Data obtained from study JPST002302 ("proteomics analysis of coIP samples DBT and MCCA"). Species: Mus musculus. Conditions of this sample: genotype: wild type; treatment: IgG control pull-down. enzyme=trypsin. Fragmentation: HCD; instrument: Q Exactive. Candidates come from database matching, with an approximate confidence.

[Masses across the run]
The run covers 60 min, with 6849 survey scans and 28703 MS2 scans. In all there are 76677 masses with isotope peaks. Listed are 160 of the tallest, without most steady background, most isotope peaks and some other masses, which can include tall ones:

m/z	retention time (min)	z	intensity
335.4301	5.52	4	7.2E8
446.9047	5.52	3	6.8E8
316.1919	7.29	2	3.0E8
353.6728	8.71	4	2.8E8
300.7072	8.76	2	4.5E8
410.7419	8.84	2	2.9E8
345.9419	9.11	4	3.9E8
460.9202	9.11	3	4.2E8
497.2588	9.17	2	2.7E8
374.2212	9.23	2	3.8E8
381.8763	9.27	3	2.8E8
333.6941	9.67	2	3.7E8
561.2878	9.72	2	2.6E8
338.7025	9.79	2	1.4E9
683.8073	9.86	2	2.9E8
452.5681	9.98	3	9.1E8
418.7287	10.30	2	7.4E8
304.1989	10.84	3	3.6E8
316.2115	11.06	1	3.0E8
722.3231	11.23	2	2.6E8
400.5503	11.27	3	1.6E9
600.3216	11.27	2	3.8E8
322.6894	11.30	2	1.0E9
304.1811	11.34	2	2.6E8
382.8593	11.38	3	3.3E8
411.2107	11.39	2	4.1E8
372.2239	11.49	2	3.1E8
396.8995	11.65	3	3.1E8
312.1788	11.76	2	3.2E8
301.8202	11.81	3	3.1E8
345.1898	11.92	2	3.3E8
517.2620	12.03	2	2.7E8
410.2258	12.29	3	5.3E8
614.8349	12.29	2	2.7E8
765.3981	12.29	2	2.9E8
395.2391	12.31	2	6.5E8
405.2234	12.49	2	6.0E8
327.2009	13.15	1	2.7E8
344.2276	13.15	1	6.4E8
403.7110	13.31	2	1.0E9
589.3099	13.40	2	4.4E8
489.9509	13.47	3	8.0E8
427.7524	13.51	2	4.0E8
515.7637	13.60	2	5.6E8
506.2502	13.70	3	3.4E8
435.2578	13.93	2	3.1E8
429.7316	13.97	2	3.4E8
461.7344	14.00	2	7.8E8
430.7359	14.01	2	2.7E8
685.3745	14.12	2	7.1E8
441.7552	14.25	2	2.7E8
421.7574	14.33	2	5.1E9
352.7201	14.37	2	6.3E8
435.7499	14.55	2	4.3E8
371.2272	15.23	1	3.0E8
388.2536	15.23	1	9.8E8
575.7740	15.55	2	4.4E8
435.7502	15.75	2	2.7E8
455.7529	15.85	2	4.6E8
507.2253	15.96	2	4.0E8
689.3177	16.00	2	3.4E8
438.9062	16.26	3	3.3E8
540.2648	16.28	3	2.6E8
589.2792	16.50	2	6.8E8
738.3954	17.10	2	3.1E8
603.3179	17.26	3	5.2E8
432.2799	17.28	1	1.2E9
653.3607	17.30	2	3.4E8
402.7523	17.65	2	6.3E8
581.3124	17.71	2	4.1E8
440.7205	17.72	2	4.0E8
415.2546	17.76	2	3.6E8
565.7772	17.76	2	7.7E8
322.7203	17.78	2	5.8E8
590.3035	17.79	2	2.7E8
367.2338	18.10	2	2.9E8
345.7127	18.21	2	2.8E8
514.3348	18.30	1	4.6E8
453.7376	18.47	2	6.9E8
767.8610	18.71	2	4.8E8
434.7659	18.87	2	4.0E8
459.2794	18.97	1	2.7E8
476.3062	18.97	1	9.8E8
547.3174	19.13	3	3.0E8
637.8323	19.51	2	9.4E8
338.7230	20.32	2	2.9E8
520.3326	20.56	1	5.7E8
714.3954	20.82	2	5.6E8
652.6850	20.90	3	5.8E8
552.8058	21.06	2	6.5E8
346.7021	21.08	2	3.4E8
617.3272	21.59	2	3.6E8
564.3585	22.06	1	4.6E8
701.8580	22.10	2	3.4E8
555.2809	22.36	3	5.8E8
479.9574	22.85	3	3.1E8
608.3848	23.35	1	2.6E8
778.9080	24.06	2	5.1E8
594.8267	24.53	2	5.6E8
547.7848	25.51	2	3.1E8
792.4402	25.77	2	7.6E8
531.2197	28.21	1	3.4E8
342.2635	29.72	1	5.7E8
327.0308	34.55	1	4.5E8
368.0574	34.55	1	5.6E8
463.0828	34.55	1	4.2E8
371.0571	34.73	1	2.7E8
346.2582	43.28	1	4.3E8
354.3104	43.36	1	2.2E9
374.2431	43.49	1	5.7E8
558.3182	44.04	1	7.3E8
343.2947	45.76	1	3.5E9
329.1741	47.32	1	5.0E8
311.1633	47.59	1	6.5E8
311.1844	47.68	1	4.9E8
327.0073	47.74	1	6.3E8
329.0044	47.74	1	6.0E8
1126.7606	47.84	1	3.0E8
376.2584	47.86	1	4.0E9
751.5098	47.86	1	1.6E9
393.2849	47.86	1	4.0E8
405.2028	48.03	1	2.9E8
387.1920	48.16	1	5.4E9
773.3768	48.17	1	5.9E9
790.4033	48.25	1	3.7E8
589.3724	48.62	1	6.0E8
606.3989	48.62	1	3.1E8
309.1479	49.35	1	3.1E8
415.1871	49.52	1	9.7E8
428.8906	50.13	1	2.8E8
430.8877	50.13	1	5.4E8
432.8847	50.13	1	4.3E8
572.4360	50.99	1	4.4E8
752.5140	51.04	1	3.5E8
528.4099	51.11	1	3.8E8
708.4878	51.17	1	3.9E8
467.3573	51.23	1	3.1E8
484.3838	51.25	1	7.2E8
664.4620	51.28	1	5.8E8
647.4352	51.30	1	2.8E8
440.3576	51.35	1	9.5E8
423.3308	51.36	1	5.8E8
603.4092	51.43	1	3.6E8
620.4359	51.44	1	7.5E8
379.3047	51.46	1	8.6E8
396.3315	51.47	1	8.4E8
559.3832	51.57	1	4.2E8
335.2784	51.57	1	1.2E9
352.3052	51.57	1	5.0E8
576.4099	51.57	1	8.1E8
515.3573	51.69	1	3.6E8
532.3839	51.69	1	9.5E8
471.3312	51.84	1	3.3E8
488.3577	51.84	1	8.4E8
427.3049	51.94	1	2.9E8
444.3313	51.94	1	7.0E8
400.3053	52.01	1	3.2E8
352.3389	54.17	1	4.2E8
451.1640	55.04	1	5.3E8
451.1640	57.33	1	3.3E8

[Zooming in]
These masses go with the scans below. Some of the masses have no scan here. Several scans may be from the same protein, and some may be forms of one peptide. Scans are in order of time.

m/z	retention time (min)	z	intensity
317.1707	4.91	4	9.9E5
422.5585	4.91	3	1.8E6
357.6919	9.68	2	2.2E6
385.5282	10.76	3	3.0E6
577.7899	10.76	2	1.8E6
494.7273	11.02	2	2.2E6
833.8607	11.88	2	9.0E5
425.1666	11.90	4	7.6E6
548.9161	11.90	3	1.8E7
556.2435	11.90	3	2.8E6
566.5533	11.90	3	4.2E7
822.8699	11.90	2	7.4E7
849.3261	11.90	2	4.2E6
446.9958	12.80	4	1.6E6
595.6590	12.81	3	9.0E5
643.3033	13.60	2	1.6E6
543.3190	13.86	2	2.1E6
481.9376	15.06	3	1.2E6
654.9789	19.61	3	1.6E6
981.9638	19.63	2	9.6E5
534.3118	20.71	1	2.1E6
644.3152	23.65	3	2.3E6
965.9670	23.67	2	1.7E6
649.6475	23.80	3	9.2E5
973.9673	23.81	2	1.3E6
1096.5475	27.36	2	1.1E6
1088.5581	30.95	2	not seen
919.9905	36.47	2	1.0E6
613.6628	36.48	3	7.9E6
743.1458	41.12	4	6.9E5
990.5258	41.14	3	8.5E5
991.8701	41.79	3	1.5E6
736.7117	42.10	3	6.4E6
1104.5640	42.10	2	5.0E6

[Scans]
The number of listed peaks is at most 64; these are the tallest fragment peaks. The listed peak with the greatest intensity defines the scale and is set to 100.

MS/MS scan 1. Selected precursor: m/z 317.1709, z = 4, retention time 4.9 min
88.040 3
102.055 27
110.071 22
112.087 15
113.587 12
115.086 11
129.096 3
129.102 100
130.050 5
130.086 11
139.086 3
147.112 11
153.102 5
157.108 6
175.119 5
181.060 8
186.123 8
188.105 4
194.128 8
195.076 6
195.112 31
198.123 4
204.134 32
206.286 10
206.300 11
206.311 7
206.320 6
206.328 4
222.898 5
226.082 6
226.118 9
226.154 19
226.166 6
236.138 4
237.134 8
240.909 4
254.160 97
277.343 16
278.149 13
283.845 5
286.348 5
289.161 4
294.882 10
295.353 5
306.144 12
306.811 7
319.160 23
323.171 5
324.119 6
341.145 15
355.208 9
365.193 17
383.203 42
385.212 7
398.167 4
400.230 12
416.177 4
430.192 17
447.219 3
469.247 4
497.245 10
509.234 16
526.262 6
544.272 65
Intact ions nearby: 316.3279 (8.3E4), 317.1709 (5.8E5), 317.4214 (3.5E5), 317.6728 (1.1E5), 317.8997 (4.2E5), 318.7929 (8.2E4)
Interpreted peaks:
mz,ion
147.112,y1
204.134,y2
319.160,y3
447.219,y4
544.272,y5
385.212,y7^2
254.160,b2
383.203,b3
497.245,b4
129.102,y1-H2O
130.086,y1-NH3
186.123,y2-H2O
430.192,y4-NH3
526.262,y5-H2O
237.134,b2-NH3
365.193,b3-H2O
226.166,a2
355.208,a3
469.247,a4
198.123,int(PQ-CO)
226.118,int(PQ)
226.154,int(PK)
341.145,int(PEN)
398.167,int(PQDG)
88.040,imm. D
102.055,imm. E
112.087,imm. R-NH3
Likeliest peptide: RPENPKPQDGK
Match probability: 0.99
Close rivals: -
Protein: Y-box-binding protein 1 (Ybx1, P62960)

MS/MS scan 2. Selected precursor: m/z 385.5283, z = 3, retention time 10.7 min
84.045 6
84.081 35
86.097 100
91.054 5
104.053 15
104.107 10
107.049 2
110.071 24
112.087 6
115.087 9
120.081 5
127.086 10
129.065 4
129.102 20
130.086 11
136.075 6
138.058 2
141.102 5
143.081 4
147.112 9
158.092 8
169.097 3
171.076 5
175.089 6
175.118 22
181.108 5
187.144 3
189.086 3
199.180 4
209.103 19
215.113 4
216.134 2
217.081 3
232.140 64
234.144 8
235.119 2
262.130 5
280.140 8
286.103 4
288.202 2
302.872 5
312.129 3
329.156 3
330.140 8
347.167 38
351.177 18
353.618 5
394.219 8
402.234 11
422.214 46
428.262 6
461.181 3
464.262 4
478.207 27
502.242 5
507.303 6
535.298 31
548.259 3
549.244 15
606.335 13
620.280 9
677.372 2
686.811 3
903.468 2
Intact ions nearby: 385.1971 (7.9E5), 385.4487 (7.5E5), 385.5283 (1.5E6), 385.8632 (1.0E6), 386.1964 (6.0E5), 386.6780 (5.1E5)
Interpreted peaks:
mz,ion
175.118,y1
232.140,y2
347.167,y3
478.207,y4
549.244,y5
620.280,y6
209.103,b2
280.140,b3
351.177,b4
422.214,b5
535.298,b6
606.335,b7
677.372,b8
158.092,y1-NH3
215.113,y2-NH3
329.156,y3-H2O
330.140,y3-NH3
461.181,y4-NH3
262.130,b3-H2O
181.108,a2
394.219,a5
507.303,a6
115.087,int(AA-CO)
143.081,int(AA)
86.097,imm. L/I
104.053,imm. M
110.071,imm. H
112.087,imm. R-NH3
Likeliest peptide: HAAAALAAMN(+0.98)GR
Match probability: 0.99
Close rivals: -
Protein: Cytotoxic granule associated RNA binding protein TIA1 (Tia1, P52912)

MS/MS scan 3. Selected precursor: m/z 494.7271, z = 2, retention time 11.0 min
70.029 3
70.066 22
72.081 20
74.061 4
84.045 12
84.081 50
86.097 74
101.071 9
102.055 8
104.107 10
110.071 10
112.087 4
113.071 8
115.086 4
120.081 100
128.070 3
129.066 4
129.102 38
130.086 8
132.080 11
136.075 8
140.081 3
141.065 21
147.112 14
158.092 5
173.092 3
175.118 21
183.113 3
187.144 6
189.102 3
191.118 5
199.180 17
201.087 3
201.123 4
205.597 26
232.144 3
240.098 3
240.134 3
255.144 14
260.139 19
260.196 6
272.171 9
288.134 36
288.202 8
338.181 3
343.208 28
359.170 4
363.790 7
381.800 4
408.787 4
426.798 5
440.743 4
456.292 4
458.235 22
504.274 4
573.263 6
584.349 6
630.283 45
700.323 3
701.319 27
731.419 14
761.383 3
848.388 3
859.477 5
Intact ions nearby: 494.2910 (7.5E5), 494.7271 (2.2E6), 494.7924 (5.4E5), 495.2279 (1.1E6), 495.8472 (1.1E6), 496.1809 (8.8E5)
Interpreted peaks:
mz,ion
175.118,y1
272.171,y2
343.208,y3
458.235,y4
573.263,y5
630.283,y6
359.170,b4
158.092,y1-NH3
255.144,y2-NH3
70.066,imm. P
112.087,imm. R-NH3
120.081,imm. F
Likeliest peptide: (+26.02)-AGFGGDDAPR
Match probability: 0.55
Close rivals: -
Protein: Beta-actin-like protein 2 (Actbl2, Q8BFZ3), if the peptide is right

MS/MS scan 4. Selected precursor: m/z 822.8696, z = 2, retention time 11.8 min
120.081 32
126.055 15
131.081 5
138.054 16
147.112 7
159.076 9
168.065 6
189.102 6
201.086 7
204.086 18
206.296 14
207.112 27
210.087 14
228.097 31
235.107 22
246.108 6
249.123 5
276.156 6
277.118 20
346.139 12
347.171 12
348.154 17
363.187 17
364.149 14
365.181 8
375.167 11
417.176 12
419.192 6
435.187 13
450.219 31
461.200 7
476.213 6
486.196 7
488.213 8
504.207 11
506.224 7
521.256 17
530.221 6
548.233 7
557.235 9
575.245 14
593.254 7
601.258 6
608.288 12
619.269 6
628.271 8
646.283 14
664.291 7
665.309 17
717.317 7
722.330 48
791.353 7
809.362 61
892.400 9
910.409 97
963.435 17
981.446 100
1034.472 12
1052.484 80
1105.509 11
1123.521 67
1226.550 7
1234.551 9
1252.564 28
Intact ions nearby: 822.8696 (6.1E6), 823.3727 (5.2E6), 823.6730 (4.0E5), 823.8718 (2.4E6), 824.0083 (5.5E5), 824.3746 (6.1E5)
Interpreted peaks:
mz,ion
147.112,y1
276.156,y2
363.187,y3
450.219,y4
521.256,y5
608.288,y6
665.309,y7
722.330,y8
809.362,y9
910.409,y10
981.446,y11
1052.484,y12
1123.521,y13
1252.564,y14
159.076,b2
246.108,b3
593.254,b6
664.291,b7
791.353,y9-H2O
892.400,y10-H2O
963.435,y11-H2O
1034.472,y12-H2O
1105.509,y13-H2O
1234.551,y14-H2O
228.097,b3-H2O
375.167,b4-H2O
504.207,b5-H2O
575.245,b6-H2O
646.283,b7-H2O
717.317,b8-H2O
131.081,a2
201.086,int(EA)
207.112,int(SF-CO)
235.107,int(SF)
249.123,int(FE-CO)
277.118,int(FE)
346.139,int(SFE-H2O)
348.154,int(FEA)
364.149,int(SFE)
419.192,int(FEAA)
435.187,int(SFEA)
120.081,imm. F
Likeliest peptide: GTSFEAAATSGGSASSEK
Match probability: 0.99
Close rivals: -
Protein: Electron transfer flavoprotein subunit alpha, mitochondrial (Etfa, Q99LC5)

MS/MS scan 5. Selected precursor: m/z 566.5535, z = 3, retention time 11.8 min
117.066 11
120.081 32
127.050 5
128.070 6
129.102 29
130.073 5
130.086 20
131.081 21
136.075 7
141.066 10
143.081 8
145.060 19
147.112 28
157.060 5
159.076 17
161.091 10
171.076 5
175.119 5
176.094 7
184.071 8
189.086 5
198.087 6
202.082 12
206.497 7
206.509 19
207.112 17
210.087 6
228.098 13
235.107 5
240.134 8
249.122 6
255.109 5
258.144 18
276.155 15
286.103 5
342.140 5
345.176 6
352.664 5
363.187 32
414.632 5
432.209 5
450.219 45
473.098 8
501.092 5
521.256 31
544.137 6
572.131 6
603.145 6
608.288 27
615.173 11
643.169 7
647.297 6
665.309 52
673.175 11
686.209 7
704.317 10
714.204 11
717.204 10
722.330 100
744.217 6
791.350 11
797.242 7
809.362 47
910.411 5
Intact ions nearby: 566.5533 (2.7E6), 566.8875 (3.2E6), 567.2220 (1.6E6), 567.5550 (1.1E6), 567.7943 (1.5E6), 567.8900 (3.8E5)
Against scan 4, this peptide measures about 52.91 Da heavier. Shared peaks include that scan's y3, y4, y5, y6, y7, y8, y9 and y10. Shifted by that mass: that scan's b7 to 717.204.
Interpreted peaks:
mz,ion
147.112,y1
276.155,y2
363.187,y3
450.219,y4
521.256,y5
608.288,y6
665.309,y7
722.330,y8
809.362,y9
910.411,y10
159.076,b2
717.204,b7
129.102,y1-H2O
130.086,y1-NH3
258.144,y2-H2O
345.176,y3-H2O
432.209,y4-H2O
647.297,y7-H2O
704.317,y8-H2O
352.664,y8-H2O^2
791.350,y9-H2O
141.066,b2-H2O
228.098,b3-H2O
131.081,a2
117.066,int(SG-CO)
127.050,int(SG-H2O)
143.081,int(AA)
145.060,int(SG)
161.091,int(TS-CO)
171.076,int(TS-H2O)
184.071,int(SGG-H2O)
189.086,int(TS)
202.082,int(SGG)
207.112,int(SF-CO)
235.107,int(SF)
120.081,imm. F
Likeliest peptide: GTSFEAAATSGGSASSEK + an iron(III) ion in place of three protons (+52.911 Da) (site open)
Match probability: 0.90
Close rivals: -
Protein: Electron transfer flavoprotein subunit alpha, mitochondrial (Etfa, Q99LC5)

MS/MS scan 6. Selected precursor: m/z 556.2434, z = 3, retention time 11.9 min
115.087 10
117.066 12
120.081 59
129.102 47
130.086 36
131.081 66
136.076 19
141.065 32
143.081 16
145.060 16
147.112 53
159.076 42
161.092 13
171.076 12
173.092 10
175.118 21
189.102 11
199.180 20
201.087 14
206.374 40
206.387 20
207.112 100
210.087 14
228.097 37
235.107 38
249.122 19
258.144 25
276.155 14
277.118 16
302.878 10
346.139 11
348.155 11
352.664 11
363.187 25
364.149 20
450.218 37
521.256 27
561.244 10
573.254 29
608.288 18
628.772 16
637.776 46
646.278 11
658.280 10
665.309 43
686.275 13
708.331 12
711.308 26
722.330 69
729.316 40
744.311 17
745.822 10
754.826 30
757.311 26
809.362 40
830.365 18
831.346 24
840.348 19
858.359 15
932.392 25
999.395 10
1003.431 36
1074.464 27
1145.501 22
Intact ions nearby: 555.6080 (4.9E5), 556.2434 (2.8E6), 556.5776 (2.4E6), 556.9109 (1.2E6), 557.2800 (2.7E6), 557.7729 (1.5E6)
Interpreted peaks: none made
Likeliest peptide: no peptide assigned

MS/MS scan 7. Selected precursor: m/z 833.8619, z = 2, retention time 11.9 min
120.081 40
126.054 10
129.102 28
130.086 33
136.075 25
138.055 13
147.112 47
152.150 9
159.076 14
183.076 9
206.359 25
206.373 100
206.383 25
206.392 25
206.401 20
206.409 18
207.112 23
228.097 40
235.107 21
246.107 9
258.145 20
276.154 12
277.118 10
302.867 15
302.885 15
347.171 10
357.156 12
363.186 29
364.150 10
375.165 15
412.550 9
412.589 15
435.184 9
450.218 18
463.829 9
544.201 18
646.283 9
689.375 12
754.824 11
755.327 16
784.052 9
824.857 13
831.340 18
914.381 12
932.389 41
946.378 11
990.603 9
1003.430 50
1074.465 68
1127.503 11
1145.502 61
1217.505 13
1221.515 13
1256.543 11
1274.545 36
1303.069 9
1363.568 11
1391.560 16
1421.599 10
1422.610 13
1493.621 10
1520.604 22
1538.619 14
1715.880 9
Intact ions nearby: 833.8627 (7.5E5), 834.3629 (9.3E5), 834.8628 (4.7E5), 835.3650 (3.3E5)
Interpreted peaks: none made
Likeliest peptide: not identified

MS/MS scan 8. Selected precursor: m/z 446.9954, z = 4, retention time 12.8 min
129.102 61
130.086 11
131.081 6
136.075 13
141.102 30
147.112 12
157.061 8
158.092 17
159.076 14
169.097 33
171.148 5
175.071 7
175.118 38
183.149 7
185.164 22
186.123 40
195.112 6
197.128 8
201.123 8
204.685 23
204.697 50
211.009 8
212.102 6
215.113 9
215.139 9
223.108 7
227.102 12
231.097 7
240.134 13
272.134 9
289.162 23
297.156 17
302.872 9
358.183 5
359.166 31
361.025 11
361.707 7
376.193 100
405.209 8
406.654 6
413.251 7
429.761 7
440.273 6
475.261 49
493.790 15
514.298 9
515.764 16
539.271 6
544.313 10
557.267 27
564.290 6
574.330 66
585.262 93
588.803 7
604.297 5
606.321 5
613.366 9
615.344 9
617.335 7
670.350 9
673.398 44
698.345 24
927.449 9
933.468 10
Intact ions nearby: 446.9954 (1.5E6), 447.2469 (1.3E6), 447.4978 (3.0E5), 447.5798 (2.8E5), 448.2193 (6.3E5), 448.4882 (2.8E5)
Interpreted peaks:
mz,ion
175.118,y1
289.162,y3
376.193,y4
475.261,y5
574.330,y6
673.398,y7
429.761,y8^2
493.790,y10^2
544.313,y11^2
359.166,b3
585.262,b5
698.345,b6
927.449,b9
606.321,b11^2
158.092,y1-NH3
215.113,y2-NH3
272.134,y3-NH3
358.183,y4-H2O
175.071,a2
557.267,a5
670.350,a6
131.081,int(TG-CO)
159.076,int(TG)
197.128,int(LT-H2O)
215.139,int(LT)
227.102,int(PE)
413.251,int(GAK(+57.02)V)
Likeliest peptide: SDRPELTGAK(+57.02)VVVSGGR
Match probability: 0.90
Close rivals: -
Protein: Electron transfer flavoprotein subunit alpha, mitochondrial (Etfa, Q99LC5)

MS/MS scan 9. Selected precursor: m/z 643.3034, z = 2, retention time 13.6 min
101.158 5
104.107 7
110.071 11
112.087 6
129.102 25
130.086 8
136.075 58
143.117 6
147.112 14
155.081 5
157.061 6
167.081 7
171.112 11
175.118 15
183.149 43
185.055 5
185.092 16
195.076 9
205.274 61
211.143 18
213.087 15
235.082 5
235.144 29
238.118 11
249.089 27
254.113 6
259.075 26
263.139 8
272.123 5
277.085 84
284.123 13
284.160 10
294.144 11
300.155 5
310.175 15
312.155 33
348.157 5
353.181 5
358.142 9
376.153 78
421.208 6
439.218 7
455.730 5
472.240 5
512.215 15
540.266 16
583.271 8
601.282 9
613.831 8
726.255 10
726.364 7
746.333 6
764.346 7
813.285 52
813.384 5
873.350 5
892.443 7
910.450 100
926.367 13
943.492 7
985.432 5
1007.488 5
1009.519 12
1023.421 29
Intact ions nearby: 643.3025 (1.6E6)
Interpreted peaks:
mz,ion
147.112,y1
310.175,y2
439.218,y3
540.266,y4
726.364,y6
910.450,y8
455.730,y8^2
1009.519,y9
277.085,b2
376.153,b3
746.333,b7
129.102,y1-H2O
130.086,y1-NH3
421.208,y3-H2O
892.443,y8-H2O
213.087,b2-CH4SO
259.075,b2-H2O
312.155,b3-CH4SO
358.142,b3-H2O
583.271,b6-CH4SO
249.089,a2
348.157,a3
167.081,int(PS-H2O)
185.092,int(PS)
254.113,int(PSS-H2O)
272.123,int(PSS)
284.160,int(VPS)
472.240,int(PSSVT)
601.282,int(PSSVTE)
136.075,imm. Y
Likeliest peptide: M(+15.99)EVPSSVTEYK
Match probability: 0.99
Close rivals: -
Protein: Mannose-6-phosphate isomerase (Mpi, Q924M7)

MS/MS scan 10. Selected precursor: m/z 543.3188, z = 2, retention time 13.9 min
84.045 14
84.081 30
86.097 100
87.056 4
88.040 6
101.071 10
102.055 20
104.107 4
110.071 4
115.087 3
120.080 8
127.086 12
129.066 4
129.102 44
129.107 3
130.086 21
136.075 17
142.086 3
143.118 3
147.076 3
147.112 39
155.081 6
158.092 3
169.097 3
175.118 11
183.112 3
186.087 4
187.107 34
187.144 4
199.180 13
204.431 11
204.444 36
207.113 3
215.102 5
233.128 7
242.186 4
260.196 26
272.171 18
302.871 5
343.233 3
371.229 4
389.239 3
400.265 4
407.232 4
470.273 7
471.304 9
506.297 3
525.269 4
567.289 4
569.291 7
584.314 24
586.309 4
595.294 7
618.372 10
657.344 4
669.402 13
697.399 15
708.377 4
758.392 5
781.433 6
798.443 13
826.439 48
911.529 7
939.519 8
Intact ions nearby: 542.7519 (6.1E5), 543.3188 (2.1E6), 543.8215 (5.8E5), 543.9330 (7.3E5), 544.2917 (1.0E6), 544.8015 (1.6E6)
Interpreted peaks:
mz,ion
147.112,y1
260.196,y2
389.239,y3
470.273,b4
584.314,b5
697.399,b6
826.439,b7
939.519,b8
129.102,y1-H2O
130.086,y1-NH3
242.186,y2-H2O
371.229,y3-H2O
567.289,b5-NH3
669.402,a6
798.443,a7
911.529,a8
84.045,imm. E-H2O
84.081,imm. K-NH3
86.097,imm. L/I
87.056,imm. N
102.055,imm. E
Likeliest peptide: RALENIELK
Match probability: 0.99
Close rivals: -
Protein: Large ribosomal subunit protein uL3-like (Rpl3l, E9PWZ3)
Probably mixed in: SSGPYGGGGQYFAKPR (3+), giving y1 175.118, y2 272.171, y3 400.265, y4 471.304, y5 618.372, y6 781.433

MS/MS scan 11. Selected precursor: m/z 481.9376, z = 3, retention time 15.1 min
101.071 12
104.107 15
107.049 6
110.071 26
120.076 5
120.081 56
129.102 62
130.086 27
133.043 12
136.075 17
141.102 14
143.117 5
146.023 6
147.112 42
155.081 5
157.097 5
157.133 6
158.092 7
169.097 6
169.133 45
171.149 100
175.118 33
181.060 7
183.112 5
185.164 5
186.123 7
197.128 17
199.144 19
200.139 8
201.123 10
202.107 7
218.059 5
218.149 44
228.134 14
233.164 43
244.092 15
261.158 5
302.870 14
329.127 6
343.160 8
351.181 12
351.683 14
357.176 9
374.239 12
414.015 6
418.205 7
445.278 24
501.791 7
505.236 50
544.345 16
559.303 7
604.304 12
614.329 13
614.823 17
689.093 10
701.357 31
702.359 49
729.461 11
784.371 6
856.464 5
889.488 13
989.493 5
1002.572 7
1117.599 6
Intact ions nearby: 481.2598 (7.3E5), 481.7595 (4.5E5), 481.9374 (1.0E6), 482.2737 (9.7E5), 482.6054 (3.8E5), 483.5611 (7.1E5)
Interpreted peaks:
mz,ion
147.112,y1
218.149,y2
374.239,y4
445.278,y5
544.345,y6
729.461,y7
889.488,y8
1002.572,y9
501.791,y9^2
1117.599,y10
559.303,y10^2
199.144,b2
129.102,y1-H2O
130.086,y1-NH3
200.139,y2-H2O
201.123,y2-NH3
614.329,y11-H2O^2
614.823,y11-NH3^2
171.149,a2
228.134,int(VAG)
343.160,int(VQD)
357.176,int(QDL)
101.071,imm. Q
133.043,imm. C(cam)
Likeliest peptide: VVQDLC(+57.02)K(+57.02)VAGVAK
Match probability: 0.90
Close rivals: -
Protein: Electron transfer flavoprotein subunit alpha, mitochondrial (Etfa, Q99LC5)

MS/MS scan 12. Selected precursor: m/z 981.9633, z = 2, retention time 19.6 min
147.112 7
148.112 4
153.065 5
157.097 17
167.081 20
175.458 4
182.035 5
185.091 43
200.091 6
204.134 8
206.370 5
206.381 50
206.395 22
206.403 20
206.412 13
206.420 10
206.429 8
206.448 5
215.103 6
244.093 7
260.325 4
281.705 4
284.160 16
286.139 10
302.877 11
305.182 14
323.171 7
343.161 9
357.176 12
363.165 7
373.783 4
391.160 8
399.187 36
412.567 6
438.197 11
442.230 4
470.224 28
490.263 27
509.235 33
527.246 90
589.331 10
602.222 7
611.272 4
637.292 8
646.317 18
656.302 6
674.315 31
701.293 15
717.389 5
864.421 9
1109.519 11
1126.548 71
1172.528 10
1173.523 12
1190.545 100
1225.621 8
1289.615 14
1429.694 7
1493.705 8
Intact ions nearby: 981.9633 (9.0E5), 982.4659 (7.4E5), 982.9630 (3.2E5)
Interpreted peaks:
mz,ion
147.112,y1
204.134,y2
305.182,y3
490.263,y5
589.331,y6
717.389,y7
864.421,y8
1190.545,y11
1289.615,y12
1493.705,y14
185.091,b2
284.160,b3
399.187,b4
470.224,b5
527.246,b6
674.315,b7
1126.548,y11-CH4SO
1172.528,y11-H2O
1173.523,y11-NH3
1225.621,y12-CH4SO
167.081,b2-H2O
509.235,b6-H2O
656.302,b7-H2O
157.097,a2
442.230,a5
646.317,a7
215.103,int(VD)
244.093,int(DAG)
286.139,int(AVD)
343.161,int(VDAG)
357.176,int(AVDA)
391.160,int(DAGF)
602.222,int(PNDM(+15.99)Q)
701.293,int(PNDM(+15.99)QV)
Likeliest peptide: (+42.01)-AAVDAGFVPNDM(+15.99)QVGQTGK
Match probability: 0.90
Close rivals: -
Protein: Electron transfer flavoprotein subunit alpha, mitochondrial (Etfa, Q99LC5)

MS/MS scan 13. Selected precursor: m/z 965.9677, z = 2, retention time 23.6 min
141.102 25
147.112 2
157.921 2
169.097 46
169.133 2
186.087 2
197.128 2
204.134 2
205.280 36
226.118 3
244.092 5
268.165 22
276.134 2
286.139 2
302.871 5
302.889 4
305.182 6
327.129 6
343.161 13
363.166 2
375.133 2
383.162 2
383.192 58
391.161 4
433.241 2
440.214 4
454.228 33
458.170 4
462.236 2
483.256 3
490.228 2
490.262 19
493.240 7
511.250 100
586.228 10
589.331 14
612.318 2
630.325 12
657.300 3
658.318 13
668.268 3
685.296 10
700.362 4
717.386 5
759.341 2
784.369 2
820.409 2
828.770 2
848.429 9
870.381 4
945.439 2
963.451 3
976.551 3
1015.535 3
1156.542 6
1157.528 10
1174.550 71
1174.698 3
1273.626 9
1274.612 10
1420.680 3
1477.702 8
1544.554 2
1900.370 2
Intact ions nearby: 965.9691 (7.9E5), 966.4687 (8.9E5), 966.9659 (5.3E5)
Against scan 12, this peptide measures about 31.99 Da lighter. Recurring here: that scan's y1, y2, y3, y5, y6 and y7.
Interpreted peaks:
mz,ion
147.112,y1
204.134,y2
305.182,y3
433.241,y4
490.262,y5
589.331,y6
717.386,y7
848.429,y8
963.451,y9
1174.550,y11
1273.626,y12
1420.680,y13
1477.702,y14
169.097,b2
268.165,b3
383.192,b4
454.228,b5
511.250,b6
658.318,b7
700.362,y7-NH3
945.439,y9-H2O
1156.542,y11-H2O
1157.528,y11-NH3
493.240,b6-H2O
141.102,a2
483.256,a6
630.325,a7
169.133,int(VP-CO)
186.087,int(GQ)
197.128,int(VP)
244.092,int(DAG)
276.134,int(AGF)
286.139,int(AVD)
327.129,int(PND)
343.161,int(VDAG)
375.133,int(DMQ)
391.161,int(DAGF)
458.170,int(PNDM)
586.228,int(PNDMQ)
685.296,int(PNDMQV)
Likeliest peptide: (+26.02)-AAVDAGFVPNDMQVGQTGK
Match probability: 0.90
Close rivals: -
Protein: Electron transfer flavoprotein subunit alpha, mitochondrial (Etfa, Q99LC5)

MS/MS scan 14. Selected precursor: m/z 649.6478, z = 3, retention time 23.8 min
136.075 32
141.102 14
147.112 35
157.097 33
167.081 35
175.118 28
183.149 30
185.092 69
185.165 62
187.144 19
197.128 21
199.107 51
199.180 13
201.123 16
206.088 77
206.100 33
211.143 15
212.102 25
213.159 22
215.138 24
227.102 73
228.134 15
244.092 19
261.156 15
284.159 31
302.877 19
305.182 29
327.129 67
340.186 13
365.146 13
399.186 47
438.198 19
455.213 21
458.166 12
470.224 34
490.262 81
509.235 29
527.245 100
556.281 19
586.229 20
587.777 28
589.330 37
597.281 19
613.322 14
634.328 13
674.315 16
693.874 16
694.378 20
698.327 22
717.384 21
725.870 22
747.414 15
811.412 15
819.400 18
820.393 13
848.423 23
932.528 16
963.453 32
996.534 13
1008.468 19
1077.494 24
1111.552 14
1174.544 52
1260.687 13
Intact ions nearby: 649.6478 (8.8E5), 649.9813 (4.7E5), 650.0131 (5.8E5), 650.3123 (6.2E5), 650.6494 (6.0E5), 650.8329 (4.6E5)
Relative to scan 12, the neutral mass is about 15.99 Da lighter. Shared peaks include that scan's b5, b6, b7, y1, y3, y5, y6 and y7. Moved by the same mass: scan 12's y8 to 848.423, y11 to 1174.544.
Interpreted peaks:
mz,ion
147.112,y1
305.182,y3
490.262,y5
589.330,y6
717.384,y7
848.423,y8
963.453,y9
1077.494,y10
1174.544,y11
587.777,y11^2
185.092,b2
284.159,b3
399.186,b4
470.224,b5
527.245,b6
674.315,b7
167.081,b2-H2O
509.235,b6-H2O
157.097,a2
197.128,int(VP)
212.102,int(PN)
228.134,int(QV)
244.092,int(DAG)
327.129,int(PND)
458.166,int(PNDM)
586.229,int(PNDMQ)
Likeliest peptide: (+42.01)-AAVDAGFVPNDMQVGQTGK
Match probability: 0.90
Close rivals: -
Protein: Electron transfer flavoprotein subunit alpha, mitochondrial (Etfa, Q99LC5)

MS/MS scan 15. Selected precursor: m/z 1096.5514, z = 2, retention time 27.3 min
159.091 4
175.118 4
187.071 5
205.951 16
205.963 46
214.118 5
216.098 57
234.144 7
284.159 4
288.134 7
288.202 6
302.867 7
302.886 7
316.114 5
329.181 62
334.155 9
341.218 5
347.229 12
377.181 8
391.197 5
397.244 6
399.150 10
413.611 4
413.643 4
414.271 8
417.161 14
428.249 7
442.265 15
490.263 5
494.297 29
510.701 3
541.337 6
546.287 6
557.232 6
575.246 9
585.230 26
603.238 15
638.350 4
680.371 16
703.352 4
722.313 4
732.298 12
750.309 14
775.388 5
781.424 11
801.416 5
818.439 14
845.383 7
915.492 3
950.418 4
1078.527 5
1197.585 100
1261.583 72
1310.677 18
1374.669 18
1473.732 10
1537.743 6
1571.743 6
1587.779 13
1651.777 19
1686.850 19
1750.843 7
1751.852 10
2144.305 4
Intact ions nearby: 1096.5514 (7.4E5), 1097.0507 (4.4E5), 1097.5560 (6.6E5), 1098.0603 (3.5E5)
Interpreted peaks:
mz,ion
175.118,y1
288.202,y2
546.287,y4
775.388,y6
1261.583,y10
1374.669,y11
1537.743,y12
1651.777,y13
1750.843,y14
216.098,b2
329.181,b3
442.265,b4
541.337,b5
818.439,b7
1197.585,y10-CH4SO
1473.732,y12-CH4SO
1587.779,y13-CH4SO
1686.850,y14-CH4SO
638.350,b6-NH3
801.416,b7-NH3
414.271,a4
341.218,int(NLI)
377.181,int(VNY)
391.197,int(NYL)
490.263,int(IVNY)
1751.852,y14 isotope
Likeliest peptide: TNLIVNYLPQNM(+15.99)TQEELR
Match probability: 0.99
Close rivals: -
Protein: ELAV-like protein 1 (Elavl1, P70372)

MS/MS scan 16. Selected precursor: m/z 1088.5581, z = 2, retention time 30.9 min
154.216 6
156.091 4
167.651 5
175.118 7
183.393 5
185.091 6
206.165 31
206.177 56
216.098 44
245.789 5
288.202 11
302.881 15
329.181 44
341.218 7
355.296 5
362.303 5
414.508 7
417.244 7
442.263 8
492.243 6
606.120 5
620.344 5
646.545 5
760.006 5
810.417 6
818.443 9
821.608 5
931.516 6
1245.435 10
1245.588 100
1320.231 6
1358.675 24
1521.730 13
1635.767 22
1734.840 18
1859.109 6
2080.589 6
Relative to scan 15, this peptide measures about 15.99 Da lighter. Shared peaks include scan 15's b2, b3, b4, b7, y1 and y2. Shifted by that mass: that scan's y10 to 1245.588, y11 to 1358.675, y12 to 1521.730, y13 to 1635.767, y14 to 1734.840.
Interpreted peaks:
mz,ion
175.118,y1
288.202,y2
417.244,y3
1245.588,y10
1358.675,y11
1521.730,y12
1635.767,y13
1734.840,y14
216.098,b2
329.181,b3
442.263,b4
818.443,b7
931.516,b8
341.218,int(NLI)
Likeliest peptide: TNLIVNYLPQNMTQEELR
Match probability: 0.99
Close rivals: -
Protein: ELAV-like protein 1 (Elavl1, P70372)

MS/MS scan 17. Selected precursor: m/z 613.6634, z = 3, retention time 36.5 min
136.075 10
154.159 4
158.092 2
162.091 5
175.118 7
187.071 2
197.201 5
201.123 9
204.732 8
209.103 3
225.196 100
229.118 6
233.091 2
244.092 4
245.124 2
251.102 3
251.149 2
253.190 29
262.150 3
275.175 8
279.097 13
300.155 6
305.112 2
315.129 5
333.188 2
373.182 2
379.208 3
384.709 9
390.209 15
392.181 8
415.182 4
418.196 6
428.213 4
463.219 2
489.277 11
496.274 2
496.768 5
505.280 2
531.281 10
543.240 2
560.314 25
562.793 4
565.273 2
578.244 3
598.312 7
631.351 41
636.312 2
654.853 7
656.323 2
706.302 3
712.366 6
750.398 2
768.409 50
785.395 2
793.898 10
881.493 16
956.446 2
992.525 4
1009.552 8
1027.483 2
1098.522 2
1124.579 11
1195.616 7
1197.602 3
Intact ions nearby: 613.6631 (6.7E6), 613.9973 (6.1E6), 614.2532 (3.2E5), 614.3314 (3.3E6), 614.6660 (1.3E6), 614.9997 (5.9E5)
Interpreted peaks:
mz,ion
175.118,y1
262.150,y2
333.188,y3
390.209,y4
489.277,y5
560.314,y6
631.351,y7
768.409,y8
384.709,y8^2
881.493,y9
1009.552,y10
505.280,y10^2
1124.579,y11
562.793,y11^2
1195.616,y12
598.312,y12^2
654.853,y13^2
712.366,y14^2
793.898,y15^2
253.190,b2
531.281,b4
158.092,y1-NH3
245.124,y2-NH3
373.182,y4-NH3
750.398,y8-H2O
992.525,y10-NH3
496.274,y10-H2O^2
496.768,y10-NH3^2
225.196,a2
187.071,int(AD)
201.123,int(DL-CO)
209.103,int(HA)
229.118,int(DL)
244.092,int(DQ)
251.102,int(YD-CO)
251.149,int(LH)
279.097,int(YD)
300.155,int(DLA)
315.129,int(ADQ)
379.208,int(QLH)
392.181,int(LYD)
415.182,int(DLAD)
428.213,int(LADQ)
463.219,int(YDLA)
136.075,imm. Y
Likeliest peptide: (+26.02)-LLYDLADQLHAAVGASR
Match probability: 0.85
Close rivals: -
Protein: Electron transfer flavoprotein subunit alpha, mitochondrial (Etfa, Q99LC5)

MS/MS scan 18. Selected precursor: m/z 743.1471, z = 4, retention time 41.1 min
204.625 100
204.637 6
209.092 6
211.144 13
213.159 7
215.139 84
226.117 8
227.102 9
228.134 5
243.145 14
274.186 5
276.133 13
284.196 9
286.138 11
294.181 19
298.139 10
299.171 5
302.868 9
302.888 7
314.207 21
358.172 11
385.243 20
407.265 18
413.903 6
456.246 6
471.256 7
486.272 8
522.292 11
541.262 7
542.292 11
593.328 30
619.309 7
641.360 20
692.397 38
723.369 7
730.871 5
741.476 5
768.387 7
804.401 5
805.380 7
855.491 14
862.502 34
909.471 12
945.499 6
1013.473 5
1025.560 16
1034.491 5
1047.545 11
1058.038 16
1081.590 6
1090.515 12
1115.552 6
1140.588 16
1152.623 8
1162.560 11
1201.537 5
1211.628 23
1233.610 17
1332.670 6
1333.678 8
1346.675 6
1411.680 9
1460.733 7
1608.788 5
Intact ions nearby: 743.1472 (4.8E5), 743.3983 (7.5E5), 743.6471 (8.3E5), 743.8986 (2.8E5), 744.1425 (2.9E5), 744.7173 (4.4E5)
Interpreted peaks:
mz,ion
294.181,y2
407.265,y3
522.292,y4
593.328,y5
692.397,y6
862.502,y8
1025.560,y9
1162.560,y10
1233.610,y11
1332.670,y12
1460.733,y13
730.871,y13^2
804.401,y14^2
909.471,y16^2
1058.038,y19^2
1115.552,y20^2
215.139,b2
314.207,b3
385.243,b4
855.491,b8
1081.590,b10
1152.623,b11
209.092,int(PE-H2O)
211.144,int(PI)
213.159,int(IV)
227.102,int(PE)
228.134,int(IN)
243.145,int(NK)
276.133,int(FQ)
284.196,int(IVA)
286.138,int(VAD)
298.139,int(PEA)
299.171,int(AIN)
358.172,int(NKD)
471.256,int(INKD)
486.272,int(PIFQ)
1333.678,y12 isotope
Likeliest peptide: TIVAINKDPEAPIFQVADYGIVADLFK and a sodium ion in place of a proton (+21.982 Da), position not fixed by the fragments
Match probability: 0.90
Close rivals: -
Protein: Electron transfer flavoprotein subunit alpha, mitochondrial (Etfa, Q99LC5)

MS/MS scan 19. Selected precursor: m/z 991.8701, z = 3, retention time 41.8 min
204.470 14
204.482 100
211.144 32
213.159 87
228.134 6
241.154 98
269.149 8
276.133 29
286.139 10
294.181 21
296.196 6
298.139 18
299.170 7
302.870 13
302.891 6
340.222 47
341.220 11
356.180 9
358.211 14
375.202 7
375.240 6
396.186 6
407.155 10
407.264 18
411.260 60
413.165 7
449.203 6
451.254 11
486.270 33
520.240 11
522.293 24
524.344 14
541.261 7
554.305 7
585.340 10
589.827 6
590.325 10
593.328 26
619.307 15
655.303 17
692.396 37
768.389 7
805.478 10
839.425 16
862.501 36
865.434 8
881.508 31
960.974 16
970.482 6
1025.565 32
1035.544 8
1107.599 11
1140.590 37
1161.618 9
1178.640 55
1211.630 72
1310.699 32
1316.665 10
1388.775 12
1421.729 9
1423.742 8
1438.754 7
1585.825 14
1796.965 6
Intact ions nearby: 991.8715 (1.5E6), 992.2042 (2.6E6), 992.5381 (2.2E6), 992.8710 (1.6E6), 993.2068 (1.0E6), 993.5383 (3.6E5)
Against scan 18, this peptide measures about 4.03 Da heavier. Shared peaks include that scan's y2, y3, y4, y5, y6, y8 and y9.
Interpreted peaks:
mz,ion
294.181,y2
407.264,y3
522.293,y4
593.328,y5
692.396,y6
805.478,y7
862.501,y8
1025.565,y9
1140.590,y10
1211.630,y11
1310.699,y12
1438.754,y13
1585.825,y14
241.154,b2
340.222,b3
411.260,b4
524.344,b5
881.508,b8
1107.599,b10
554.305,b10^2
1178.640,b11
589.827,b11^2
1388.775,b13
1421.729,y13-NH3
1161.618,b11-NH3
213.159,a2
211.144,int(PI)
228.134,int(IN)
276.133,int(FQ)
286.139,int(VAD)
298.139,int(PEA)
299.170,int(AIN)
341.220,int(GIVA)
358.211,int(PIF)
375.202,int(FQV)
407.155,int(ADYG)
413.165,int(DPEA)
449.203,int(VADY)
486.270,int(PIFQ)
585.340,int(PIFQV)
Likeliest peptide: (+26.02)-TIVAINKDPEAPIFQVADYGIVADLFK
Match probability: 0.90
Close rivals: -
Protein: Electron transfer flavoprotein subunit alpha, mitochondrial (Etfa, Q99LC5)

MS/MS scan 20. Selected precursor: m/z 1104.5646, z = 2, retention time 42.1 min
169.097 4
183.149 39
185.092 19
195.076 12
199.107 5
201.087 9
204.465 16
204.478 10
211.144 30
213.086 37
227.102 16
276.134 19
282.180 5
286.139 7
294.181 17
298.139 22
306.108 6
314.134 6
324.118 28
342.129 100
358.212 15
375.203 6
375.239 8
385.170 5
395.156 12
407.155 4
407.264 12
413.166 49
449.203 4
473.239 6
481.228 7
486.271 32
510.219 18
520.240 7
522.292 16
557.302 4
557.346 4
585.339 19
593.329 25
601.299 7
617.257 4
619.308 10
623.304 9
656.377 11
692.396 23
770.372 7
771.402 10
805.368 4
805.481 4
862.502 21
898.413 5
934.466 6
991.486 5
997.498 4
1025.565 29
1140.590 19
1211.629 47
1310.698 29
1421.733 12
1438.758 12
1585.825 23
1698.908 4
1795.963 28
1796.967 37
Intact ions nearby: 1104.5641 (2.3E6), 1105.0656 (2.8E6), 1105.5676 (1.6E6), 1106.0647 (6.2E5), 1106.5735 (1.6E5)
Compared with scan 18, this peptide measures about 761.44 Da lighter. The peaks in common include scan 18's y2, y3, y4, y5, y6, y8 and y9.
Interpreted peaks:
mz,ion
294.181,y2
407.264,y3
522.292,y4
593.329,y5
692.396,y6
805.481,y7
862.502,y8
1025.565,y9
1140.590,y10
1211.629,y11
1310.698,y12
1438.758,y13
1585.825,y14
1698.908,y15
1795.963,y16
213.086,b2
342.129,b3
413.166,b4
510.219,b5
623.304,b6
770.372,b7
997.498,b9
1421.733,y13-NH3
195.076,b2-H2O
324.118,b3-H2O
395.156,b4-H2O
185.092,a2
314.134,a3
385.170,a4
169.097,int(AP)
183.149,int(PI-CO)
199.107,int(PE-CO)
201.087,int(EA)
211.144,int(PI)
227.102,int(PE)
276.134,int(FQ)
282.180,int(API)
286.139,int(VAD)
298.139,int(PEA)
358.212,int(PIF)
375.203,int(FQV)
407.155,int(ADYG)
449.203,int(VADY)
486.271,int(PIFQ)
585.339,int(PIFQV)
656.377,int(PIFQVA)
1796.967,y16 isotope
Likeliest peptide: DPEAPIFQVADYGIVADLFK
Match probability: 0.99
Close rivals: -
Protein: Electron transfer flavoprotein subunit alpha, mitochondrial (Etfa, Q99LC5)

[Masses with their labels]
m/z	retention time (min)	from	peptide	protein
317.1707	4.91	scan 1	RPENPKPQDGK	Ybx1
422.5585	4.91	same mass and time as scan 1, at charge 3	RPENPKPQDGK	Ybx1
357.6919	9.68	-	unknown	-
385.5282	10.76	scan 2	HAAAALAAMN(+0.98)GR	Tia1
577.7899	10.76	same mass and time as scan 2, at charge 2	HAAAALAAMN(+0.98)GR	Tia1
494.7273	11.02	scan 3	(+26.02)-AGFGGDDAPR (uncertain)	Actbl2, if the peptide is right
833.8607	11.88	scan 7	unknown	-
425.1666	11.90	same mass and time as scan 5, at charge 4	GTSFEAAATSGGSASSEK + an iron(III) ion in place of three protons (+52.911 Da) (site open)	Etfa
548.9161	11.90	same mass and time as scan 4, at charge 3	GTSFEAAATSGGSASSEK	Etfa
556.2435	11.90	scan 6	unknown	-
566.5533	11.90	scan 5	GTSFEAAATSGGSASSEK with an iron(III) ion in place of three protons (+52.911 Da); the site is not settled	Etfa
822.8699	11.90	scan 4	GTSFEAAATSGGSASSEK	Etfa
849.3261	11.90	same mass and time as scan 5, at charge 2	GTSFEAAATSGGSASSEK plus an iron(III) ion in place of three protons (+52.911 Da), site not determined	Etfa
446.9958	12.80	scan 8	SDRPELTGAK(+57.02)VVVSGGR	Etfa
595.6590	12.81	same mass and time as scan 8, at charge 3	SDRPELTGAK(+57.02)VVVSGGR	Etfa
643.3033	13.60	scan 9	M(+15.99)EVPSSVTEYK	Mpi
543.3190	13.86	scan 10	RALENIELK	Rpl3l
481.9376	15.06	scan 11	VVQDLC(+57.02)K(+57.02)VAGVAK	Etfa
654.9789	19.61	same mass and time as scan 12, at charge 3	(+42.01)-AAVDAGFVPNDM(+15.99)QVGQTGK	Etfa
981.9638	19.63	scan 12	(+42.01)-AAVDAGFVPNDM(+15.99)QVGQTGK	Etfa
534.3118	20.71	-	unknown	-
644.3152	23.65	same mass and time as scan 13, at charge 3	(+26.02)-AAVDAGFVPNDMQVGQTGK	Etfa
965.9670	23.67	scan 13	(+26.02)-AAVDAGFVPNDMQVGQTGK	Etfa
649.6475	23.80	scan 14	(+42.01)-AAVDAGFVPNDMQVGQTGK	Etfa
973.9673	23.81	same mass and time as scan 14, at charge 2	(+42.01)-AAVDAGFVPNDMQVGQTGK	Etfa
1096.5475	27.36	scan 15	TNLIVNYLPQNM(+15.99)TQEELR	Elavl1
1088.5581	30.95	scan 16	TNLIVNYLPQNMTQEELR	Elavl1
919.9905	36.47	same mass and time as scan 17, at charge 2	(+26.02)-LLYDLADQLHAAVGASR	Etfa
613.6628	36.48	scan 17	(+26.02)-LLYDLADQLHAAVGASR	Etfa
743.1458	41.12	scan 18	TIVAINKDPEAPIFQVADYGIVADLFK plus a sodium ion in place of a proton (+21.982 Da), site not determined	Etfa
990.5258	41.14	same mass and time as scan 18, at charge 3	TIVAINKDPEAPIFQVADYGIVADLFK with a sodium ion in place of a proton (+21.982 Da) (unlocalised)	Etfa
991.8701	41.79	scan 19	(+26.02)-TIVAINKDPEAPIFQVADYGIVADLFK	Etfa
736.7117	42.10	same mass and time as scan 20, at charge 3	DPEAPIFQVADYGIVADLFK	Etfa
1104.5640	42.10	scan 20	DPEAPIFQVADYGIVADLFK	Etfa

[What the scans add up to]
- Scans 4, 5, 8, 11, 12, 13, 14, 17, 18, 19 and 20: 7 peptides of Electron transfer flavoprotein subunit alpha, mitochondrial (Etfa, Q99LC5). These scans cover residues 63-75, 170-187, 207-223, 233-268 and 295-321 of its 333 residues.